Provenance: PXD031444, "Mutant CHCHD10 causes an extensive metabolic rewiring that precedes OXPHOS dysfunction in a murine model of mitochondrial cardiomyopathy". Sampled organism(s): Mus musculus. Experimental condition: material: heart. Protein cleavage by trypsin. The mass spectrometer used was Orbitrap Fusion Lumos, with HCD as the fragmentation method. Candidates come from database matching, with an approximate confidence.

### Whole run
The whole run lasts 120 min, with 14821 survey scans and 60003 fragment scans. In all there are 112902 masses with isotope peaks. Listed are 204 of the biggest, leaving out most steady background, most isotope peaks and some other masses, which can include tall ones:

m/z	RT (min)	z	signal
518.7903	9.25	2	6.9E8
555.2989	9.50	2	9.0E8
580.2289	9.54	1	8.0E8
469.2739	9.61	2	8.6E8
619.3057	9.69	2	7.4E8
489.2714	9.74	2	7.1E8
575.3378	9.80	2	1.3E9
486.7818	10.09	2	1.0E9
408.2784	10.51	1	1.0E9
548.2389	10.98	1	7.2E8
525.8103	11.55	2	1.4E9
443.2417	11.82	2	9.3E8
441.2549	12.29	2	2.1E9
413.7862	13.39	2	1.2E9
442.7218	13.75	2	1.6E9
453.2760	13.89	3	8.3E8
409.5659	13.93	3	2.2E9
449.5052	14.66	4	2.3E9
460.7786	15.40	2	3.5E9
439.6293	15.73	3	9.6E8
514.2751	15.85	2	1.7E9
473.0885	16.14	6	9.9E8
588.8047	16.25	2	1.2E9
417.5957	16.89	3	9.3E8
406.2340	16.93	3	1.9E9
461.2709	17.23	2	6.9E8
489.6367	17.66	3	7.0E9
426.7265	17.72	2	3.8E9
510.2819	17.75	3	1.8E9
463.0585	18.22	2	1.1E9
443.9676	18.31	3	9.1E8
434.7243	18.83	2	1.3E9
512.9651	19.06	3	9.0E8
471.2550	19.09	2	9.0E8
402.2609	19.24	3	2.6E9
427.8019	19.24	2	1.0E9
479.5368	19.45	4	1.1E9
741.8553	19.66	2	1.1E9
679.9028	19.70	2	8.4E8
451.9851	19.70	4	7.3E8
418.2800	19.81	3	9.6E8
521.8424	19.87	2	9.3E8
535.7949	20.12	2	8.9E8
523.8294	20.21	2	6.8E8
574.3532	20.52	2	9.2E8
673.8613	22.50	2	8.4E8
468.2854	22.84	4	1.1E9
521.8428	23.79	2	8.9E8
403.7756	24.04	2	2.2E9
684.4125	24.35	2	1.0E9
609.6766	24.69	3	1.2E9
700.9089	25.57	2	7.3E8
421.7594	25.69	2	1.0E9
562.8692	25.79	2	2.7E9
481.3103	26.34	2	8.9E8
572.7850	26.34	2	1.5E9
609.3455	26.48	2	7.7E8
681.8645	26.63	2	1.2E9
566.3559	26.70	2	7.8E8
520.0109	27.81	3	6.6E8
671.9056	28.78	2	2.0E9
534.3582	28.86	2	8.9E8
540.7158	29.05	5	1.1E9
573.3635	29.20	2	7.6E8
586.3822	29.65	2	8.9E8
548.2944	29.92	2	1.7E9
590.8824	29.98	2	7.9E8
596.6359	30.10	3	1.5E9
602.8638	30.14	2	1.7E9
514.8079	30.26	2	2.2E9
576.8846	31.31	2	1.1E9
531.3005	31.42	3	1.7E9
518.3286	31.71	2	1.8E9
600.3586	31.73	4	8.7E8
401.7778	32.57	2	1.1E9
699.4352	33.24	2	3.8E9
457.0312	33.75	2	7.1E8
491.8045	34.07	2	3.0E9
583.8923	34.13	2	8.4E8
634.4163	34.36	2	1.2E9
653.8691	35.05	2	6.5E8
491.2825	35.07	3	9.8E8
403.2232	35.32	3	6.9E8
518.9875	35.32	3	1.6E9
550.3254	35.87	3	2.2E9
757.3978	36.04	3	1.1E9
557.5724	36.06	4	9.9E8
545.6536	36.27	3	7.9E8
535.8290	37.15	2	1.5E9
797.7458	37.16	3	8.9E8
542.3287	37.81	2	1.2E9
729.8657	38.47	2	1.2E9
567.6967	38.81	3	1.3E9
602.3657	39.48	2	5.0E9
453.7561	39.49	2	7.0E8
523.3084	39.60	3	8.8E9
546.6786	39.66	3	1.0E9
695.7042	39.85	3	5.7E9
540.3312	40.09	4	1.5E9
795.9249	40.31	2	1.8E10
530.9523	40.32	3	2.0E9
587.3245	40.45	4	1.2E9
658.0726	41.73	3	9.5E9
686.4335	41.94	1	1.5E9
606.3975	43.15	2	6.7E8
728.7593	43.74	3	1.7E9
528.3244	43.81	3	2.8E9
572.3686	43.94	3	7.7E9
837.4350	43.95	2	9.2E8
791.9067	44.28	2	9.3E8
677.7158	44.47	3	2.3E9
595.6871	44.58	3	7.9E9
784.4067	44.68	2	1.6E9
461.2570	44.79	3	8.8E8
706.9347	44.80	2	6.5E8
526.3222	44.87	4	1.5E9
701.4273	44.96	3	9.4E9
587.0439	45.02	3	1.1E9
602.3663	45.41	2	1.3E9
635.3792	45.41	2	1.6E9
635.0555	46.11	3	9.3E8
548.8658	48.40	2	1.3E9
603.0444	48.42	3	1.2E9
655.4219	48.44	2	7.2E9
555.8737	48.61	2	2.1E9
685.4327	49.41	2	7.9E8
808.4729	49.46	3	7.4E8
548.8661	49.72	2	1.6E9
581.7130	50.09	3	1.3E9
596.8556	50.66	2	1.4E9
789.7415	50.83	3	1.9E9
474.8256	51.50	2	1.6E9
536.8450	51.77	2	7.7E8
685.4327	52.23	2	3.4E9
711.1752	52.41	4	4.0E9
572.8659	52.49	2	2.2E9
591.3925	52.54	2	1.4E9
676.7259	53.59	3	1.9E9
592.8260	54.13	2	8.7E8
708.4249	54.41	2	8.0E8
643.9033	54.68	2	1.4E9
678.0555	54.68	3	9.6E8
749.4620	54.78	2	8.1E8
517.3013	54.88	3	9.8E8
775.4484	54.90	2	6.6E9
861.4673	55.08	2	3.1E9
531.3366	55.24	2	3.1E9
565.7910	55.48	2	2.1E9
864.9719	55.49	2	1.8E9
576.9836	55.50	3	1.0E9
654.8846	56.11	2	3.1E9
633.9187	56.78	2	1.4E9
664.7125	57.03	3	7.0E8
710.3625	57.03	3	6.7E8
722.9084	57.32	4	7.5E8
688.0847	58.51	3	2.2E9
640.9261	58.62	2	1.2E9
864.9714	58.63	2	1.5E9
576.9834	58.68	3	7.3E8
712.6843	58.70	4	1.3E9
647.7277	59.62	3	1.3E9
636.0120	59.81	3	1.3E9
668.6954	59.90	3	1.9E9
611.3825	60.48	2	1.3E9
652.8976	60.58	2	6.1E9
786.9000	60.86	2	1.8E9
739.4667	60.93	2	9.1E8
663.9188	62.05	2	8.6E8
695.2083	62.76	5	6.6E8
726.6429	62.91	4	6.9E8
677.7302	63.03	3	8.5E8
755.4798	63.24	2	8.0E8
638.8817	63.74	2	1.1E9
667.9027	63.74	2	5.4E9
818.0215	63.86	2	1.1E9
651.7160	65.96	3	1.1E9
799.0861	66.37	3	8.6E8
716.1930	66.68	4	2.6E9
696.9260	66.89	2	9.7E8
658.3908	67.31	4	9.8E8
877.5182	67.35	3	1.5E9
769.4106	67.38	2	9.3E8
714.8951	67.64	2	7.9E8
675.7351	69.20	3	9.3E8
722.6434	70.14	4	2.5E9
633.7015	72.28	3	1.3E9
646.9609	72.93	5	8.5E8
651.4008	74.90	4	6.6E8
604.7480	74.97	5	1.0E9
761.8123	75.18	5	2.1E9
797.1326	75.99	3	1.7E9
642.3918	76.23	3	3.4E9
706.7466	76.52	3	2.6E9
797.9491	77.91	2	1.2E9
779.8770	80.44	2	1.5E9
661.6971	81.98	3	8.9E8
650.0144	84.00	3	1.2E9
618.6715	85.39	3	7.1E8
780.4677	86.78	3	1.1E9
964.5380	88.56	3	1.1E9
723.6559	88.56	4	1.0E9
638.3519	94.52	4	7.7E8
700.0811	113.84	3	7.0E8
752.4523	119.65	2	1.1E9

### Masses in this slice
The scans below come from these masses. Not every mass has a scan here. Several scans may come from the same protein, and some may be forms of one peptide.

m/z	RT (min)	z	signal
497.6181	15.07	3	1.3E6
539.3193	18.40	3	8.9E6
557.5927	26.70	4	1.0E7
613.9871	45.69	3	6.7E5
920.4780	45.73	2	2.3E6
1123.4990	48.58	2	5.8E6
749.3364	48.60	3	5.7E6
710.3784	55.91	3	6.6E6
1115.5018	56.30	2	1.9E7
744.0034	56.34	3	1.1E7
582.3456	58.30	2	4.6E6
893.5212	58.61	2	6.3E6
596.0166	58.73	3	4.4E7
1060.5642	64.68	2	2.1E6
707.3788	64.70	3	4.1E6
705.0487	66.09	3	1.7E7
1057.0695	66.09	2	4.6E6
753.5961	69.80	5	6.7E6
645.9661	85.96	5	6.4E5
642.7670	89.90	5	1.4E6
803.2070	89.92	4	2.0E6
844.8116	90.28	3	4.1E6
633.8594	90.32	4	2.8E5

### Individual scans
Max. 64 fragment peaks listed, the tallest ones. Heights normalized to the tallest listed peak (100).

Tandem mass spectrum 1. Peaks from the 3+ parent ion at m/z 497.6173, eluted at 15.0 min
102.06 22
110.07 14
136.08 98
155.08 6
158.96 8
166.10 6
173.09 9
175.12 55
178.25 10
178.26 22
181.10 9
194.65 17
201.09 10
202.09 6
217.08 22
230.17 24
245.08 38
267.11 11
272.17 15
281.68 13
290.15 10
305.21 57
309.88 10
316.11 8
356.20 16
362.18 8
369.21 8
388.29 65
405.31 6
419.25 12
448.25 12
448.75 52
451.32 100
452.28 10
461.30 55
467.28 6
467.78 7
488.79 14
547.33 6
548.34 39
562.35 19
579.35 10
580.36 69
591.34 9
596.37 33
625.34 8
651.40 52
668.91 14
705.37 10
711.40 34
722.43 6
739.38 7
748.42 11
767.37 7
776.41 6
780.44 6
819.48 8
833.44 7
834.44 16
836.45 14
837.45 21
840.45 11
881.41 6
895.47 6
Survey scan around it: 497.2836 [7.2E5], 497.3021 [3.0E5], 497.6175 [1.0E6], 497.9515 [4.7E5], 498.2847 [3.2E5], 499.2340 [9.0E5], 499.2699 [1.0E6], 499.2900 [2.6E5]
Best match: YK[TMTpro]DEAEK[TMTpro] (very strong)
From: Nebulette (Nebl, B7ZCI2)
Peak annotations:
ion	m/z
y1+	451.32
imm(Y)	136.08
y2+	580.36
tag ion	305.21
y3+	651.40
b3+	711.40
b2+	596.37
imm(E)	102.06
y2-H2O+	562.35
b3++	356.20
y2-H2O++	281.68
int(K[TMTpro]DEA)	748.42
b2-NH3+	579.35
int(DEA)	316.11
y5+	895.47
y4+	780.44

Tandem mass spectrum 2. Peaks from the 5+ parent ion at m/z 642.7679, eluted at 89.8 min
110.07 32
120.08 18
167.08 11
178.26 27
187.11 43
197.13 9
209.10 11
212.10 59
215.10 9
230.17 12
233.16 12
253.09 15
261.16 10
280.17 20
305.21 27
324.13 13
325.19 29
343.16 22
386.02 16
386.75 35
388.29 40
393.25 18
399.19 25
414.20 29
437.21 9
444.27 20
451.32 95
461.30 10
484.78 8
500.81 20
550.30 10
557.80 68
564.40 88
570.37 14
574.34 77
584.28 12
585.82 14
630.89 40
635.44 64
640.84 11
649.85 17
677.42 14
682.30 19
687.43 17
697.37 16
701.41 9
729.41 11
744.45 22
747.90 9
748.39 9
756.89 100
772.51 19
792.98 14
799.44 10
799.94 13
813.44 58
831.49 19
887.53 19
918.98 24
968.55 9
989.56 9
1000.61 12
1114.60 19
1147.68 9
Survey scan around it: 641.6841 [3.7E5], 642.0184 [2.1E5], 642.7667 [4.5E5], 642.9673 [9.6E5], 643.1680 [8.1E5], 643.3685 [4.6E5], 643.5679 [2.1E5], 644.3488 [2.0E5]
Best match: DVQAMHK[TMTpro]PVSDLPNLLFLDHALK[TMTpro] (very strong)
From: Nebulette (Nebl, B7ZCI2)
Peak annotations:
ion	m/z
b11++	756.89
y1+	451.32
y2+	564.40
y7++	574.34
b7++	557.80
y3+	635.44
int(PN)	212.10
b12++	813.44
a2+	187.11
y8++	630.89
y4++	386.75
imm(H)	110.07
b4+	414.20
int(LPN)	325.19
tag ion	305.21
int(PVSD)	399.19
b14++	918.98
y10++	744.45
b3+	343.16
y5++	444.27
y6++	500.81
y5+	887.53
b7+	1114.60
b6+	682.30
y4+	772.51
imm(F)	120.08
y9++	687.43
int(DH)	253.09
int(HK[TMTpro])	570.37
y11++	792.98
int(DHA)	324.13
int(LF-CO)	233.16
y6+	1000.61
int(HA)	209.10
int(LF)	261.16
int(LDHA)	437.21
b11-H2O++ isotope	748.39
y7+	1147.68
int(PV)	197.13
b2+	215.10
int(MHK[TMTpro])	701.41
b11-H2O++	747.90

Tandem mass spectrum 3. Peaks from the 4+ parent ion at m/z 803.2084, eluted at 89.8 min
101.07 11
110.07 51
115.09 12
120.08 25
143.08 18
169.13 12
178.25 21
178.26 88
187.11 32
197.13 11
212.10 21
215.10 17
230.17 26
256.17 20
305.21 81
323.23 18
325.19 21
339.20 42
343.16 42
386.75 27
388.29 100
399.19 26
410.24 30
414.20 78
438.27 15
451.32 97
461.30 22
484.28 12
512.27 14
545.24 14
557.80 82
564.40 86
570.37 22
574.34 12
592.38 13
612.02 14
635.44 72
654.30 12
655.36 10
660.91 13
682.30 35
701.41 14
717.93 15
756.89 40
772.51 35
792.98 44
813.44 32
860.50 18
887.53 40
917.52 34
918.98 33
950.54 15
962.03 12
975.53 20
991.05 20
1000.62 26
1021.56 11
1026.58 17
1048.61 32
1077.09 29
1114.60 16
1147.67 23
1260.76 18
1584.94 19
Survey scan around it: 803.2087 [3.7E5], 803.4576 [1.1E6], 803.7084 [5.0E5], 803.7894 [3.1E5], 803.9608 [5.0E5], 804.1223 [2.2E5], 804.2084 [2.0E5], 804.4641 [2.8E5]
Same neutral mass as scan 2, at another charge and at about the same time. Shared peaks include that scan's y3+, y4+, y4++, y5+, y6+, y7+, y7++ and y11++.
Best match: DVQAMHK[TMTpro]PVSDLPNLLFLDHALK[TMTpro] (very strong)
From: Nebulette (Nebl, B7ZCI2)
Peak annotations:
ion	m/z
y1+	451.32
y2+	564.40
b7++	557.80
tag ion	305.21
b4+	414.20
y3+	635.44
imm(H)	110.07
y11++	792.98
b3+	343.16
y5+	887.53
b11++	756.89
y4+	772.51
b6+	682.30
b14++	918.98
y16++	1048.61
b12++	813.44
a2+	187.11
y4++	386.75
y6+	1000.62
int(PVSD)	399.19
imm(F)	120.08
y7+	1147.67
int(HK[TMTpro])	570.37
int(LPN)	325.19
int(PN)	212.10
b15++	975.53
y11+	1584.94
y8+	1260.76
b2+	215.10
b7+	1114.60
y14++	950.54
int(LPNL)	438.27
int(PVSDL)	512.27
b5+	545.24
int(MHK[TMTpro])	701.41
y7++	574.34
int(PV-CO)	169.13
a6+	654.30
imm(Q)	101.07
int(PV)	197.13

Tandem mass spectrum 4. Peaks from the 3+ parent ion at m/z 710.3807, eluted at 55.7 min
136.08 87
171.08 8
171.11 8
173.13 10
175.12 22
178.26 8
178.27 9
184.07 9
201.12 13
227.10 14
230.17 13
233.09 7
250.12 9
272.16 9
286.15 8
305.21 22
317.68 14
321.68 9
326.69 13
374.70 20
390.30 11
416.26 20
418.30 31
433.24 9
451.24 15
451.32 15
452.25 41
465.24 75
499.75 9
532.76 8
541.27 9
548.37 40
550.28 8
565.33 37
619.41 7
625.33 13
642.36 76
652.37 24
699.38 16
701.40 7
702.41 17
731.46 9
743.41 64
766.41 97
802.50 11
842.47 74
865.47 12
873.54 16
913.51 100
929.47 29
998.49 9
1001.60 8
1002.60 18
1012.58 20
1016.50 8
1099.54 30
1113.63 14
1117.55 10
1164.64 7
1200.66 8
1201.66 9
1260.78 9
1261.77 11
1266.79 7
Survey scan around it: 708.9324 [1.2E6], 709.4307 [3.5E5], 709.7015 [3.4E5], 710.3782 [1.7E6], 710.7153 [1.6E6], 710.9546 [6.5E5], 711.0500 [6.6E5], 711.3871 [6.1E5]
Best match: [TMTpro]-M[Oxidation]LSNYSTVAVTPEIQR (very strong)
From: Nebulette (Nebl, B7ZCI2)
Peak annotations:
ion	m/z
y8+	913.51
b4+	766.41
imm(Y)	136.08
y5+	642.36
y7+	842.47
y6+	743.41
b1+	452.25
b2+	565.33
b7-H2O+	1099.54
b5+	929.47
b3+	652.37
y1+	175.12
tag ion	305.21
y3+	416.26
y9+	1012.58
b4-CH4SO+	702.41
int(PE)	227.10
y10+	1113.63
y5-NH3+	625.33
int(LS)	201.12
b5-CH4SO+	865.47
b7+	1117.55
int(LS-CO)	173.13
y5++	321.68
y11+ isotope	1201.66
int(TVA)	272.16
b6-H2O+	998.49
y11+	1200.66
y2-NH3+	286.15
int(VA)	171.11
b6+	1016.50

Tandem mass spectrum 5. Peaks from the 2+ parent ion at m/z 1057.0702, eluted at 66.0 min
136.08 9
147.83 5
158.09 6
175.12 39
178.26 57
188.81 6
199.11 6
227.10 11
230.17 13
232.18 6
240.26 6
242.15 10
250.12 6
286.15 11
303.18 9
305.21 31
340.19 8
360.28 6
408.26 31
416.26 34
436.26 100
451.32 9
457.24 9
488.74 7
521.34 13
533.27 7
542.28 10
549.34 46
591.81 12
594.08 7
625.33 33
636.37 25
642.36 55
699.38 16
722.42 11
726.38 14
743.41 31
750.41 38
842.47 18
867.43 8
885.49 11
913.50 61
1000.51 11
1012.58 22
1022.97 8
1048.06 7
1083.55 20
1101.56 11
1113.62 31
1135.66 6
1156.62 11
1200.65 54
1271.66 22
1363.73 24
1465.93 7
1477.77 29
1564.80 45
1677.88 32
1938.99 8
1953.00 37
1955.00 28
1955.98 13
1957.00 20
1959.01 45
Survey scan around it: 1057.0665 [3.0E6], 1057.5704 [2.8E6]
Compared with scan 4, the neutral mass is about 15.99 Da lighter. Recurring here: scan 4's y1+, y3+, y5+, y6+, y7+, y9+, y10+ and y11+. Shifted by that mass: that scan's b1+ to 436.26, b2+ to 549.34, b3+ to 636.37, b4+ to 750.41, b6+ to 1000.51.
Best match: [TMTpro]-MLSNYSTVAVTPEIQR (very strong)
From: Nebulette (Nebl, B7ZCI2)
Peak annotations:
ion	m/z
b1+	436.26
y5+	642.36
y11+	1200.65
b2+	549.34
y14+	1564.80
y1+	175.12
b4+	750.41
y3+	416.26
y5-NH3+	625.33
y15+	1677.88
y6+	743.41
a1+	408.26
tag ion	305.21
y10+	1113.62
y13+	1477.77
b3+	636.37
y12+	1363.73
b9+	1271.66
y9+	1012.58
b7-H2O+	1083.55
y7+	842.47
y6-NH3+	726.38
a2+	521.34
b7+	1101.56
a4+	722.42
y2-NH3+	286.15
b6+	1000.51
int(PE)	227.10
int(IQ)	242.15
y2+	303.18
imm(Y)	136.08
int(PEI)	340.19
precursor-H2O++	1048.06
y1-NH3+	158.09
int(TP)	199.11

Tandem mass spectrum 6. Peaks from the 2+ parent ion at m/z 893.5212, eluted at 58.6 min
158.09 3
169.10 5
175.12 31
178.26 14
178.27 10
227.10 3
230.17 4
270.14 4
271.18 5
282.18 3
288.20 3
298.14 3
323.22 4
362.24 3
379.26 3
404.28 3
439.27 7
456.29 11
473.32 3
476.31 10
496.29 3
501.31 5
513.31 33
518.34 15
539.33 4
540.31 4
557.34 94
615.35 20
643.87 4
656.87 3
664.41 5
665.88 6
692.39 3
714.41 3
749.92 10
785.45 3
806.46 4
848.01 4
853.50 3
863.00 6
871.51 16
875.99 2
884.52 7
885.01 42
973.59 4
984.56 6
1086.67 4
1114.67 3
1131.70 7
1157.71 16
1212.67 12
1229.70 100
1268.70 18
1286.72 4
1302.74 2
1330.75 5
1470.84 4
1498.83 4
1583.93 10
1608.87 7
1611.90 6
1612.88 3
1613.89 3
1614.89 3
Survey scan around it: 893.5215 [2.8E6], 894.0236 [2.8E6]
Best match: [TMTpro]-GRPC[Carbamidomethyl]LILDTPALR (very strong)
From: Nebulette (Nebl, B7ZCI2)
Peak annotations:
ion	m/z
b8+	1229.70
y5+	557.34
precursor-NH3++	885.01
y1+	175.12
b8++	615.35
y11+	1268.70
b2+	518.34
b8-NH3+	1212.67
y4+	456.29
b11++	749.92
precursor-H2O++	884.52
y4-NH3+	439.27
b9++	665.88
b6-NH3+	984.56
int(PA)	169.10
y2-NH3+	271.18
b9+	1330.75
b12++	806.46
int(TPA)	270.14
a7+	1086.67
y5-NH3+	540.31
y5-H2O+	539.33
a11+	1470.84
b11+	1498.83
y1-NH3+	158.09
b1+	362.24
b9-H2O++	656.87
b7+	1114.67
b10++	714.41
y2+	288.20
int(PAL)	282.18
y7+	785.45

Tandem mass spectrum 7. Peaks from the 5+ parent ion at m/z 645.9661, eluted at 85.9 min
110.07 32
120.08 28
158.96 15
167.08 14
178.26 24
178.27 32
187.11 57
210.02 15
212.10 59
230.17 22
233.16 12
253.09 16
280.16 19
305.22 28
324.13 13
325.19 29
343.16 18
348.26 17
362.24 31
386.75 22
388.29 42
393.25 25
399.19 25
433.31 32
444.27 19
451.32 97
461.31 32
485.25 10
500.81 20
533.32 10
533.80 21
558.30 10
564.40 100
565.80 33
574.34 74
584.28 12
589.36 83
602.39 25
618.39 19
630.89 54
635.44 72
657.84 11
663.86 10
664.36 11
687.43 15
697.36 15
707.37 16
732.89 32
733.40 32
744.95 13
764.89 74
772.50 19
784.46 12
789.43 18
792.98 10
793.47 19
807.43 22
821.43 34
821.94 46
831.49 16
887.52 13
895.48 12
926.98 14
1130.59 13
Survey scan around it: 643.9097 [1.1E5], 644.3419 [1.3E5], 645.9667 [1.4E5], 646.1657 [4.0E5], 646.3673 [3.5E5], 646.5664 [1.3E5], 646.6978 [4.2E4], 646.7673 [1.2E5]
Compared with scan 3, this peptide measures about 15.99 Da heavier. The peaks in common include scan 3's y1+, y2+, y3+, y4+, y4++, y5+, y7++ and y11++. Shifted by that mass, divided by the ion's charge: scan 3's b7+ to 1130.59, b7++ to 565.80, b11++ to 764.89, b12++ to 821.43, b14++ to 926.98.
Best match: DVQAM[Oxidation]HK[TMTpro]PVSDLPNLLFLDHALK[TMTpro] (moderate) or DVQAMH[Oxidation]K[TMTpro]PVSDLPNLLFLDHALK[TMTpro] (very weak)
Same sequence; the site is what is uncertain.
From: Nebulette (Nebl, B7ZCI2)
Peak annotations for the leading candidate:
ion	m/z
y2+	564.40
y1+	451.32
y7++	574.34
b11++	764.89
y3+	635.44
int(PN)	212.10
a2+	187.11
y8++	630.89
b12++ isotope	821.94
b12++	821.43
b7++	565.80
y1-H2O+	433.31
imm(H)	110.07
int(LPN)	325.19
tag ion	305.22
imm(F)	120.08
int(PVSD)	399.19
y4++	386.75
y6++	500.81
y4+	772.50
y5++	444.27
y11++ isotope	793.47
b3+	343.16
b10++	707.37
int(DH)	253.09
y9++	687.43
b14++	926.98
b7+	1130.59
y5+	887.52
int(DHA)	324.13
y11-NH3++	784.46
b9++ isotope	664.36
b9++	663.86
y11++	792.98

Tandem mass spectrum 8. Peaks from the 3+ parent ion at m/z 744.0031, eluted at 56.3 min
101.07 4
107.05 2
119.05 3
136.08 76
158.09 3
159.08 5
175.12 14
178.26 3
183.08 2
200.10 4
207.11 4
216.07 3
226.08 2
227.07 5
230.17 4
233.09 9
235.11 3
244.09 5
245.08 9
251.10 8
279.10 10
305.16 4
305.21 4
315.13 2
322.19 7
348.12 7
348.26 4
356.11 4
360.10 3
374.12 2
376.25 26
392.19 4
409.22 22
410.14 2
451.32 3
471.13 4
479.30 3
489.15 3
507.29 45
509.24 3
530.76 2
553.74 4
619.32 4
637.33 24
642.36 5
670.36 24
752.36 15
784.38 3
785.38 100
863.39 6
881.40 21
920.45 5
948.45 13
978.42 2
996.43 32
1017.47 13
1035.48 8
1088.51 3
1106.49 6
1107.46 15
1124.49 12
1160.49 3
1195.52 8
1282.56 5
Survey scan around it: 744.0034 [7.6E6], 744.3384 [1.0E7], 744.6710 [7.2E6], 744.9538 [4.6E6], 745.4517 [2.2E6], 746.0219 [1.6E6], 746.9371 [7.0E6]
Best match: [TMTpro]-AMYDYSAQDEDEVSFR (very strong)
From: Nebulette (Nebl, B7ZCI2)
Peak annotations:
ion	m/z
b4+	785.38
imm(Y)	136.08
b2+	507.29
y8+	996.43
b1+	376.25
b3+	670.36
y5+	637.33
y3+	409.22
y7+	881.40
y6+	752.36
y9-NH3+	1107.46
y1+	175.12
b5+	948.45
b6-H2O+	1017.47
y9+	1124.49
int(YD)	279.10
int(DE)	245.08
int(YS-H2O)	233.09
y10+	1195.52
int(YS)	251.10
b6+	1035.48
y2+	322.19
y7-H2O+	863.39
y11+	1282.56
int(DE-H2O)	227.07
int(QD)	244.09
a3+	642.36
a5+	920.45
int(SA)	159.08
y9-H2O++	553.74
y2-NH3+	305.16
tag ion	305.21
y3-NH3+	392.19
int(SF-CO)	207.11
imm(Q)	101.07
int(AQ)	200.10
a1+	348.26
int(EDE-H2O)	356.11
y5-H2O+	619.32
y1-NH3+	158.09
a2+	479.30
int(DEDE)	489.15
int(DED)	360.10
b7-H2O+	1088.51
int(SF)	235.11
y8-H2O+	978.42
int(AQD)	315.13
int(EDE)	374.12
int(MYD)	410.14

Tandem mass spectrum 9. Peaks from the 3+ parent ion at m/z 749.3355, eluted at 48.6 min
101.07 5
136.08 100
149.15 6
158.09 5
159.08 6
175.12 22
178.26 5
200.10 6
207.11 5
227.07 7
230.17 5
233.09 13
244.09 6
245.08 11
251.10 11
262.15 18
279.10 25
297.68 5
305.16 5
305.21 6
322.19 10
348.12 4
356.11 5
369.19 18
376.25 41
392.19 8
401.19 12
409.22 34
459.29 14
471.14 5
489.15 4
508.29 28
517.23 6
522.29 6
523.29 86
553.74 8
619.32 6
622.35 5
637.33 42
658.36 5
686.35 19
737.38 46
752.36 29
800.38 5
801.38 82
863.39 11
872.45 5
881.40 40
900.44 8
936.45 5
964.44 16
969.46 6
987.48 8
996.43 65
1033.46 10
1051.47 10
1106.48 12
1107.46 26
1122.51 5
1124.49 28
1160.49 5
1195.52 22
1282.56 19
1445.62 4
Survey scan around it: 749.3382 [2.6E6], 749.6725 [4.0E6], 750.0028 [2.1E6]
Compared with scan 8, the neutral mass is about 16.00 Da heavier. Recurring here: scan 8's y3+, y5+, y6+, y7+, y8+, y9+, y10+ and y11+. Moved by the same mass: that scan's b2+ to 523.29, b3+ to 686.35, b4+ to 801.38, b5+ to 964.44, b6+ to 1051.47.
Best match: [TMTpro]-AM[Oxidation]YDYSAQDEDEVSFR (very strong)
From: Nebulette (Nebl, B7ZCI2)
Peak annotations:
ion	m/z
imm(Y)	136.08
b2+	523.29
b4+	801.38
y8+	996.43
b4-CH4SO+	737.38
y5+	637.33
b1+	376.25
y7+	881.40
y3+	409.22
y6+	752.36
y9+	1124.49
y4+	508.29
y9-NH3+	1107.46
int(YD)	279.10
y10+	1195.52
y1+	175.12
b3+	686.35
y11+	1282.56
b5+	964.44
b2-CH4SO+	459.29
int(YS-H2O)	233.09
y9-H2O+	1106.48
int(DE)	245.08
int(YS)	251.10
y7-H2O+	863.39
b6+	1051.47
y2+	322.19
b6-H2O+	1033.46
y3-NH3+	392.19
b6-CH4SO+	987.48
b5-CH4SO+	900.44
y9-H2O++	553.74
int(DE-H2O)	227.07
tag ion	305.21
int(SA)	159.08
int(AQ)	200.10
int(QD)	244.09
y5-H2O+	619.32
a5+	936.45
y2-NH3+	305.16
a3+	658.36
b7+	1122.51
b3-CH4SO+	622.35
y1-NH3+	158.09
imm(Q)	101.07
y12+	1445.62
int(DEDE)	489.15

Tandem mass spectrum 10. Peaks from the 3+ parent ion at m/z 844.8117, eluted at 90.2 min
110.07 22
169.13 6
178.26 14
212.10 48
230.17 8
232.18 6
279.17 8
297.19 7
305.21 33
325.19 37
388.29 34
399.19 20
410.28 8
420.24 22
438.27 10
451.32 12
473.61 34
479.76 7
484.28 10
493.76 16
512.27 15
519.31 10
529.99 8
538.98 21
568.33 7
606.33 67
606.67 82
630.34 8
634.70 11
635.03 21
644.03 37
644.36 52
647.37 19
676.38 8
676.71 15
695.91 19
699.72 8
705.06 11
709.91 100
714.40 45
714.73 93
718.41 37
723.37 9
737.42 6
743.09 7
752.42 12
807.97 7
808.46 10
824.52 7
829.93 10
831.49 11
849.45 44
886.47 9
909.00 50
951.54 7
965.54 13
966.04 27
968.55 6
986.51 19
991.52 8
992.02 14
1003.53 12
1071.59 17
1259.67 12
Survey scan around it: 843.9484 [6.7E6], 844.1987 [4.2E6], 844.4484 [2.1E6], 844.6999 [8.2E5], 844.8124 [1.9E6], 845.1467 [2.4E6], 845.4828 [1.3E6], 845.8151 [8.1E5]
Best match: [TMTpro]-DVQAMHK[TMTpro]PVSDLPNLLF (very strong)
From: Nebulette (Nebl, B7ZCI2)
Peak annotations:
ion	m/z
b7++	709.91
b11++	909.00
b5+	849.45
int(LPN)	325.19
b4+	718.41
tag ion	305.21
b12++ isotope	966.04
b1+	420.24
imm(H)	110.07
int(PVSD)	399.19
b6+	986.51
b3+	647.37
b6++	493.76
int(PVSDL)	512.27
b12++	965.54
b2+	519.31
int(LPNL)	438.27
y2+	279.17
b3-NH3+	630.34
b9++	807.97

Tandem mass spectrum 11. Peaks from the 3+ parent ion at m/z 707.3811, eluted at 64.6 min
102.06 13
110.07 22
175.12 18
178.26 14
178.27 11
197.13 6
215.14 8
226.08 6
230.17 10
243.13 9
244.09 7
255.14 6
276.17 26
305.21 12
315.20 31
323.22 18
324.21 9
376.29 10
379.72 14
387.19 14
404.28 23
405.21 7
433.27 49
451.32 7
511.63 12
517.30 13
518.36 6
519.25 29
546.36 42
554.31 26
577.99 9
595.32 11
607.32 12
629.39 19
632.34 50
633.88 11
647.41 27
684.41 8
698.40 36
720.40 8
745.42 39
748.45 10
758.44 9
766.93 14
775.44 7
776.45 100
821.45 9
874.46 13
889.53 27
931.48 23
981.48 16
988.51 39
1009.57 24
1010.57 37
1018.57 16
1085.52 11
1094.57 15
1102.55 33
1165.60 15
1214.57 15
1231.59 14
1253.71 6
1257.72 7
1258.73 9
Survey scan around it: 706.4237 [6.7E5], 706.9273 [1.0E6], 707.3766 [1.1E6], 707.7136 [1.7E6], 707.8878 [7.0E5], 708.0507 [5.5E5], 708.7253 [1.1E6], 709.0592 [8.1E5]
Best match: [TMTpro]-QITELENGGEILNETR (very strong)
From: Glutamyl-tRNA(Gln) amidotransferase subunit B, mitochondrial (Gatb, Q99JT1)
Peak annotations:
ion	m/z
b4+	776.45
y5+	632.34
b1+	433.27
b2+	546.36
y6+	745.42
y9+	988.51
y10+	1102.55
y4+	519.25
b3+	647.41
b5+	889.53
y2+	276.17
y8+	931.48
b3-H2O+	629.39
y1+	175.12
b6+	1018.57
y11-NH3+	1214.57
y11+	1231.59
imm(E)	102.06
y7+	874.46
tag ion	305.21
y10-NH3+	1085.52
a4+	748.45
int(EL)	243.13
b4-H2O+	758.44
int(IT)	215.14
y3+	405.21
int(EN)	244.09
a2+	518.36
int(EN-H2O)	226.08
int(IT-H2O)	197.13

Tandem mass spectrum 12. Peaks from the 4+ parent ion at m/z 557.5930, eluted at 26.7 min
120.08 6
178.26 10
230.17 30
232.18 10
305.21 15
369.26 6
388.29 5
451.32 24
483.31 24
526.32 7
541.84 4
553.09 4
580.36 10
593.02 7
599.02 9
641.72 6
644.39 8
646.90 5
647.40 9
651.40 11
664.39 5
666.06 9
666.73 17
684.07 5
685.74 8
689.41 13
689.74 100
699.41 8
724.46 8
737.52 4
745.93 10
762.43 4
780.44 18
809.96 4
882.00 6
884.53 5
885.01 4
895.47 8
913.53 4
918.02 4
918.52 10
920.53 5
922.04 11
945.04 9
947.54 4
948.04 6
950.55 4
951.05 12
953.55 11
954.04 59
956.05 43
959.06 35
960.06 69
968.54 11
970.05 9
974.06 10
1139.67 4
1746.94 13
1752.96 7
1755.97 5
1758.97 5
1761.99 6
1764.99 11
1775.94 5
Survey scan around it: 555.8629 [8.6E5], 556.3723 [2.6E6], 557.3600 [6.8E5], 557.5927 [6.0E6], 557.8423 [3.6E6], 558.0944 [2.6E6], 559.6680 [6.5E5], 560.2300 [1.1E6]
Against scan 1, this peptide measures about 736.51 Da heavier. The peaks in common include scan 1's y1+, y2+, y3+, y4+ and y5+. Shifted by that mass, divided by the ion's charge: scan 1's b3++ to 724.46 (b4++ here).
Best match: [TMTpro]-K[TMTpro]YK[TMTpro]DEAEK[TMTpro] (very strong)
From: Nebulette (Nebl, B7ZCI2)
Peak annotations:
ion	m/z
b4+++	483.31
y1+	451.32
y4+	780.44
tag ion	305.21
y3+	651.40
y7++	745.93
y2+	580.36
b4++	724.46
y5+	895.47
b5+++	526.32
b7+++	593.02
b1++	369.26
y6++	664.39
precursor-H2O++++	553.09
y4-H2O+	762.43
b1+	737.52

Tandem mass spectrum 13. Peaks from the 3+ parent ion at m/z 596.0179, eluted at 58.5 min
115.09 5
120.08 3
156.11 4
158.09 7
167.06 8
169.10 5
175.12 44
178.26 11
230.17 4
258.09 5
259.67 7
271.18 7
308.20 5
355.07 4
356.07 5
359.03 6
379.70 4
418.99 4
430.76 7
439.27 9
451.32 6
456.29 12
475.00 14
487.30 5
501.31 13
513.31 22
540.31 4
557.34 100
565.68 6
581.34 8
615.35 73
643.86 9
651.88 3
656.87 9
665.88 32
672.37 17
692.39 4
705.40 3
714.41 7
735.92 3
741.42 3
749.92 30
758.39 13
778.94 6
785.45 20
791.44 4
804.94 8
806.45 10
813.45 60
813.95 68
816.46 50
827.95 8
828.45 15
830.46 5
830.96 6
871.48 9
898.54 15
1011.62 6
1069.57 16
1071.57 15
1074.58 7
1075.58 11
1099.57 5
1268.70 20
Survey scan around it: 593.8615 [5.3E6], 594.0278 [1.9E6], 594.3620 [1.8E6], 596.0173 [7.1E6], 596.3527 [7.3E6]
Same neutral mass as scan 6, at another charge and at about the same time. The peaks in common include scan 6's b9++, b10++, b11++, y1+, y4+, y5+, y7+ and y11+.
Best match: [TMTpro]-GRPC[Carbamidomethyl]LILDTPALR (very strong)
From: Nebulette (Nebl, B7ZCI2)
Peak annotations:
ion	m/z
y5+	557.34
b8++	615.35
y1+	175.12
b9++	665.88
b11++	749.92
y11+	1268.70
y7+	785.45
y6+	672.37
y8+	898.54
b4-NH3+	758.39
y4+	456.29
b5-NH3+	871.48
y4-NH3+	439.27
b9-H2O++	656.87
b2++	259.67
y2-NH3+	271.18
y1-NH3+	158.09
b10++	714.41
y9+	1011.62
b3++	308.20
int(PA)	169.10
int(PC[Carbamidomethyl])	258.09
y5-NH3+	540.31
b4-NH3++	379.70
b10-H2O++	705.40

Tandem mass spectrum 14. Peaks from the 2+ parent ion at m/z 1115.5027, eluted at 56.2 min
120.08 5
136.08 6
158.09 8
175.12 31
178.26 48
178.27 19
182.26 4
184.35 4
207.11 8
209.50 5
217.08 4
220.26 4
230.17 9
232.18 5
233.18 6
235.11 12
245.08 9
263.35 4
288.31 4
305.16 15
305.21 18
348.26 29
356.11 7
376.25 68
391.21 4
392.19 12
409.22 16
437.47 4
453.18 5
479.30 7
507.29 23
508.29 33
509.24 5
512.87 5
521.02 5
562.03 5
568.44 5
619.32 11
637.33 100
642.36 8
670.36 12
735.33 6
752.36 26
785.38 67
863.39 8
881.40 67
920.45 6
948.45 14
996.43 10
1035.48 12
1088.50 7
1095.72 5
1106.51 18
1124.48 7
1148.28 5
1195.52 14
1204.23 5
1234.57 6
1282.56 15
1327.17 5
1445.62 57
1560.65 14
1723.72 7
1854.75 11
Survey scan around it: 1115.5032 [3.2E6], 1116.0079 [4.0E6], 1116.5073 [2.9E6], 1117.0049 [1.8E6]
The same neutral mass as scan 8, in a different charge state and at about the same time. Recurring here: scan 8's y3+, y5+, y6+, y7+, y8+, y9+, y10+ and y11+.
Best match: [TMTpro]-AMYDYSAQDEDEVSFR (very strong)
From: Nebulette (Nebl, B7ZCI2)
Peak annotations:
ion	m/z
y5+	637.33
b1+	376.25
y7+	881.40
b4+	785.38
y12+	1445.62
y4+	508.29
y1+	175.12
a1+	348.26
y6+	752.36
b2+	507.29
b7+	1106.51
tag ion	305.21
y3+	409.22
y11+	1282.56
y2-NH3+	305.16
y10+	1195.52
b5+	948.45
y13+	1560.65
int(SF)	235.11
b3+	670.36
y3-NH3+	392.19
b6+	1035.48
y5-H2O+	619.32
y15+	1854.75
y8+	996.43
int(DE)	245.08
y1-NH3+	158.09
y7-H2O+	863.39
int(SF-CO)	207.11
a3+	642.36
a2+	479.30
y14+	1723.72
b7-H2O+	1088.50
y9+	1124.48
y6-NH3+	735.33
imm(Y)	136.08
a5+	920.45
b8+	1234.57
imm(F)	120.08
int(DE-CO)	217.08
y3-H2O+	391.21

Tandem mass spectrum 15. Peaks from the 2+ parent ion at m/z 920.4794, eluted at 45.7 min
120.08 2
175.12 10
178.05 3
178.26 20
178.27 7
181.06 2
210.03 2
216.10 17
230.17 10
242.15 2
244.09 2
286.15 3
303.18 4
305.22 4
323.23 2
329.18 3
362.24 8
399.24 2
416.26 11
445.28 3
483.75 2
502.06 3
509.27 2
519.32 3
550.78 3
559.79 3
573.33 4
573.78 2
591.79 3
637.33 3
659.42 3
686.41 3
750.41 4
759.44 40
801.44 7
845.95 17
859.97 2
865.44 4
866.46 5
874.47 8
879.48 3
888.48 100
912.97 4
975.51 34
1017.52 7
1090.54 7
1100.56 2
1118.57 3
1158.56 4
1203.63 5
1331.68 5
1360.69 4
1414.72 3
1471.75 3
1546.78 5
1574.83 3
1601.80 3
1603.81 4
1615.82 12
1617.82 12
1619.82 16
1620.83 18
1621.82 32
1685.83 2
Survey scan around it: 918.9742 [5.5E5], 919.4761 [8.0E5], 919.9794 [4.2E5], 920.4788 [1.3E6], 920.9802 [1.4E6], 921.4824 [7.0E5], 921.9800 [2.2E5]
Best match: [TMTpro]-GM[Oxidation]QIDTDTLEIQR (very strong)
From: Nebulette (Nebl, B7ZCI2)
Peak annotations:
ion	m/z
precursor-CH4SO++	888.48
y6+	759.44
y8+	975.51
y3+	416.26
y1+	175.12
y7+	874.47
b1+	362.24
y9+	1090.54
b5-CH4SO+	801.44
b7-CH4SO+	1017.52
y11+	1331.68
b3-CH4SO+	573.33
b5+	865.44
tag ion	305.22
y2+	303.18
b4+	750.41
b10-CH4SO+	1360.69
b4-CH4SO+	686.41
b3+	637.33
y12-CH4SO+	1414.72
y2-NH3+	286.15
y3-NH3+	399.24
b2+	509.27

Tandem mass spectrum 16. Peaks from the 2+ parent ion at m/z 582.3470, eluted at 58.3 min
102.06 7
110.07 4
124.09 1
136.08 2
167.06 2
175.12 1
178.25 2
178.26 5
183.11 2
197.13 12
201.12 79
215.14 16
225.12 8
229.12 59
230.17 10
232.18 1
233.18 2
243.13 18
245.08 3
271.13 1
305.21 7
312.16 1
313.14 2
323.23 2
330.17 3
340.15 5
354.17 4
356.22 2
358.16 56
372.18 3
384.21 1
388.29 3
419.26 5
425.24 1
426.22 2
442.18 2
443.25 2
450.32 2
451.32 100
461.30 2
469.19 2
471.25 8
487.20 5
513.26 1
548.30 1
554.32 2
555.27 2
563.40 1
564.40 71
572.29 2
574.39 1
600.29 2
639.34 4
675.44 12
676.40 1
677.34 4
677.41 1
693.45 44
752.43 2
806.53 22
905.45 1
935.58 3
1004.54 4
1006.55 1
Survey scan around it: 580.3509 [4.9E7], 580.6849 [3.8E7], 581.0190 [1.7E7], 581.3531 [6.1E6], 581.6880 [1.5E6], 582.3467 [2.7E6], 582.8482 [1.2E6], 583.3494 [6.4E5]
Best match: DLELEIK[TMTpro] (strong)
From: Nebulette (Nebl, B7ZCI2)
Peak annotations:
ion	m/z
y1+	451.32
a2+	201.12
y2+	564.40
b2+	229.12
b3+	358.16
y3+	693.45
y4+	806.53
int(LE)	243.13
int(LE-CO)	215.14
y3-H2O+	675.44
b4+	471.25
int(LE-H2O)	225.12
tag ion	305.21
imm(E)	102.06
b3-H2O+	340.15
int(ELE-H2O)	354.17
y5+	935.58
int(ELE)	372.18
a3+	330.17
b5+	600.29
a5+	572.29
int(LEL)	356.22
a4+	443.25

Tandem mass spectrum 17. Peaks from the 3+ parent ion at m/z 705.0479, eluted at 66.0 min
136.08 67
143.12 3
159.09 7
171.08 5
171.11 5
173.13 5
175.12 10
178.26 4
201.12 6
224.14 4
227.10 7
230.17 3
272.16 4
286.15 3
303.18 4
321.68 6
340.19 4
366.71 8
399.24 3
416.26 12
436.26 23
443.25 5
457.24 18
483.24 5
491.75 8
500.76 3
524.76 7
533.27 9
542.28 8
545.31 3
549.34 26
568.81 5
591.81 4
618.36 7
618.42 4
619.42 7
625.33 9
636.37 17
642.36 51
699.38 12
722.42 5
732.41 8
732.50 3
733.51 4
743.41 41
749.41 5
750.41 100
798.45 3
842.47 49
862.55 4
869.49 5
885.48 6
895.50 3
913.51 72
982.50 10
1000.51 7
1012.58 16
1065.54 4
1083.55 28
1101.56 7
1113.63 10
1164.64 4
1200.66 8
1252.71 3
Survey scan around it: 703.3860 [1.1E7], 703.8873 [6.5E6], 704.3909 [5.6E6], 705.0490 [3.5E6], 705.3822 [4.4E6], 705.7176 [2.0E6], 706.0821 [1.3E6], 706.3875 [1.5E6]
Same neutral mass as scan 5, at another charge and at about the same time. Shared peaks include scan 5's y2+, y3+, y5+, y6+, y7+, y9+, y10+ and y11+.
Best match: [TMTpro]-MLSNYSTVAVTPEIQR (very strong)
From: Nebulette (Nebl, B7ZCI2)
Peak annotations:
ion	m/z
b4+	750.41
y8+	913.51
imm(Y)	136.08
y5+	642.36
y7+	842.47
y6+	743.41
b7-H2O+	1083.55
b2+	549.34
b1+	436.26
b3+	636.37
y9+	1012.58
y3+	416.26
precursor-NH3+++	699.38
y10+	1113.63
y1+	175.12
b6-H2O+	982.50
y5-NH3+	625.33
y11+	1200.66
b4-H2O+	732.41
b6+	1000.51
b3-H2O+	618.36
int(PE)	227.10
b7+	1101.56
y5++	321.68
int(LS)	201.12
int(LS-CO)	173.13
a4+	722.42
int(VA)	171.11
int(TVA)	272.16
y2+	303.18
int(PEI)	340.19
y2-NH3+	286.15
y4+	545.31
int(VA-CO)	143.12
y8-H2O+	895.50
y3-NH3+	399.24

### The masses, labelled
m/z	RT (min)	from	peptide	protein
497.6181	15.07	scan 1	YK[TMTpro]DEAEK[TMTpro]	Nebl
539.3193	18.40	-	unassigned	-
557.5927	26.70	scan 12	[TMTpro]-K[TMTpro]YK[TMTpro]DEAEK[TMTpro]	Nebl
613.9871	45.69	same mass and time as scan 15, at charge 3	[TMTpro]-GM[Oxidation]QIDTDTLEIQR	Nebl
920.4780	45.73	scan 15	[TMTpro]-GM[Oxidation]QIDTDTLEIQR	Nebl
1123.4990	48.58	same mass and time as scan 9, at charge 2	[TMTpro]-AM[Oxidation]YDYSAQDEDEVSFR	Nebl
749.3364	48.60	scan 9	[TMTpro]-AM[Oxidation]YDYSAQDEDEVSFR	Nebl
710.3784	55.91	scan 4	[TMTpro]-M[Oxidation]LSNYSTVAVTPEIQR	Nebl
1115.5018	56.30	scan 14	[TMTpro]-AMYDYSAQDEDEVSFR	Nebl
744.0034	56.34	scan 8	[TMTpro]-AMYDYSAQDEDEVSFR	Nebl
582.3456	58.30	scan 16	DLELEIK[TMTpro]	Nebl
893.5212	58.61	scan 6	[TMTpro]-GRPC[Carbamidomethyl]LILDTPALR	Nebl
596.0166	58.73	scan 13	[TMTpro]-GRPC[Carbamidomethyl]LILDTPALR	Nebl
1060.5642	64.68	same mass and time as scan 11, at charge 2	[TMTpro]-QITELENGGEILNETR	Gatb
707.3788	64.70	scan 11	[TMTpro]-QITELENGGEILNETR	Gatb
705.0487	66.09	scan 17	[TMTpro]-MLSNYSTVAVTPEIQR	Nebl
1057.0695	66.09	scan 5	[TMTpro]-MLSNYSTVAVTPEIQR	Nebl
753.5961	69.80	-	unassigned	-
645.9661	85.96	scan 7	DVQAM[Oxidation]HK[TMTpro]PVSDLPNLLFLDHALK[TMTpro] (site uncertain)	Nebl
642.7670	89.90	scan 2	DVQAMHK[TMTpro]PVSDLPNLLFLDHALK[TMTpro]	Nebl
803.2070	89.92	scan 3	DVQAMHK[TMTpro]PVSDLPNLLFLDHALK[TMTpro]	Nebl
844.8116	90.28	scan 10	[TMTpro]-DVQAMHK[TMTpro]PVSDLPNLLF	Nebl
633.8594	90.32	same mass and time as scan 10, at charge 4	[TMTpro]-DVQAMHK[TMTpro]PVSDLPNLLF	Nebl

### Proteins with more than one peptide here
- Scans 1, 2, 3, 4, 5, 6, 7, 8, 9, 10, 12, 13, 14, 15, 16 and 17: 9 peptides of Nebulette (Nebl, B7ZCI2). These scans cover residues 272-294, 452-458, 461-473, 559-582, 759-771 and 961-976 of its 1014 residues.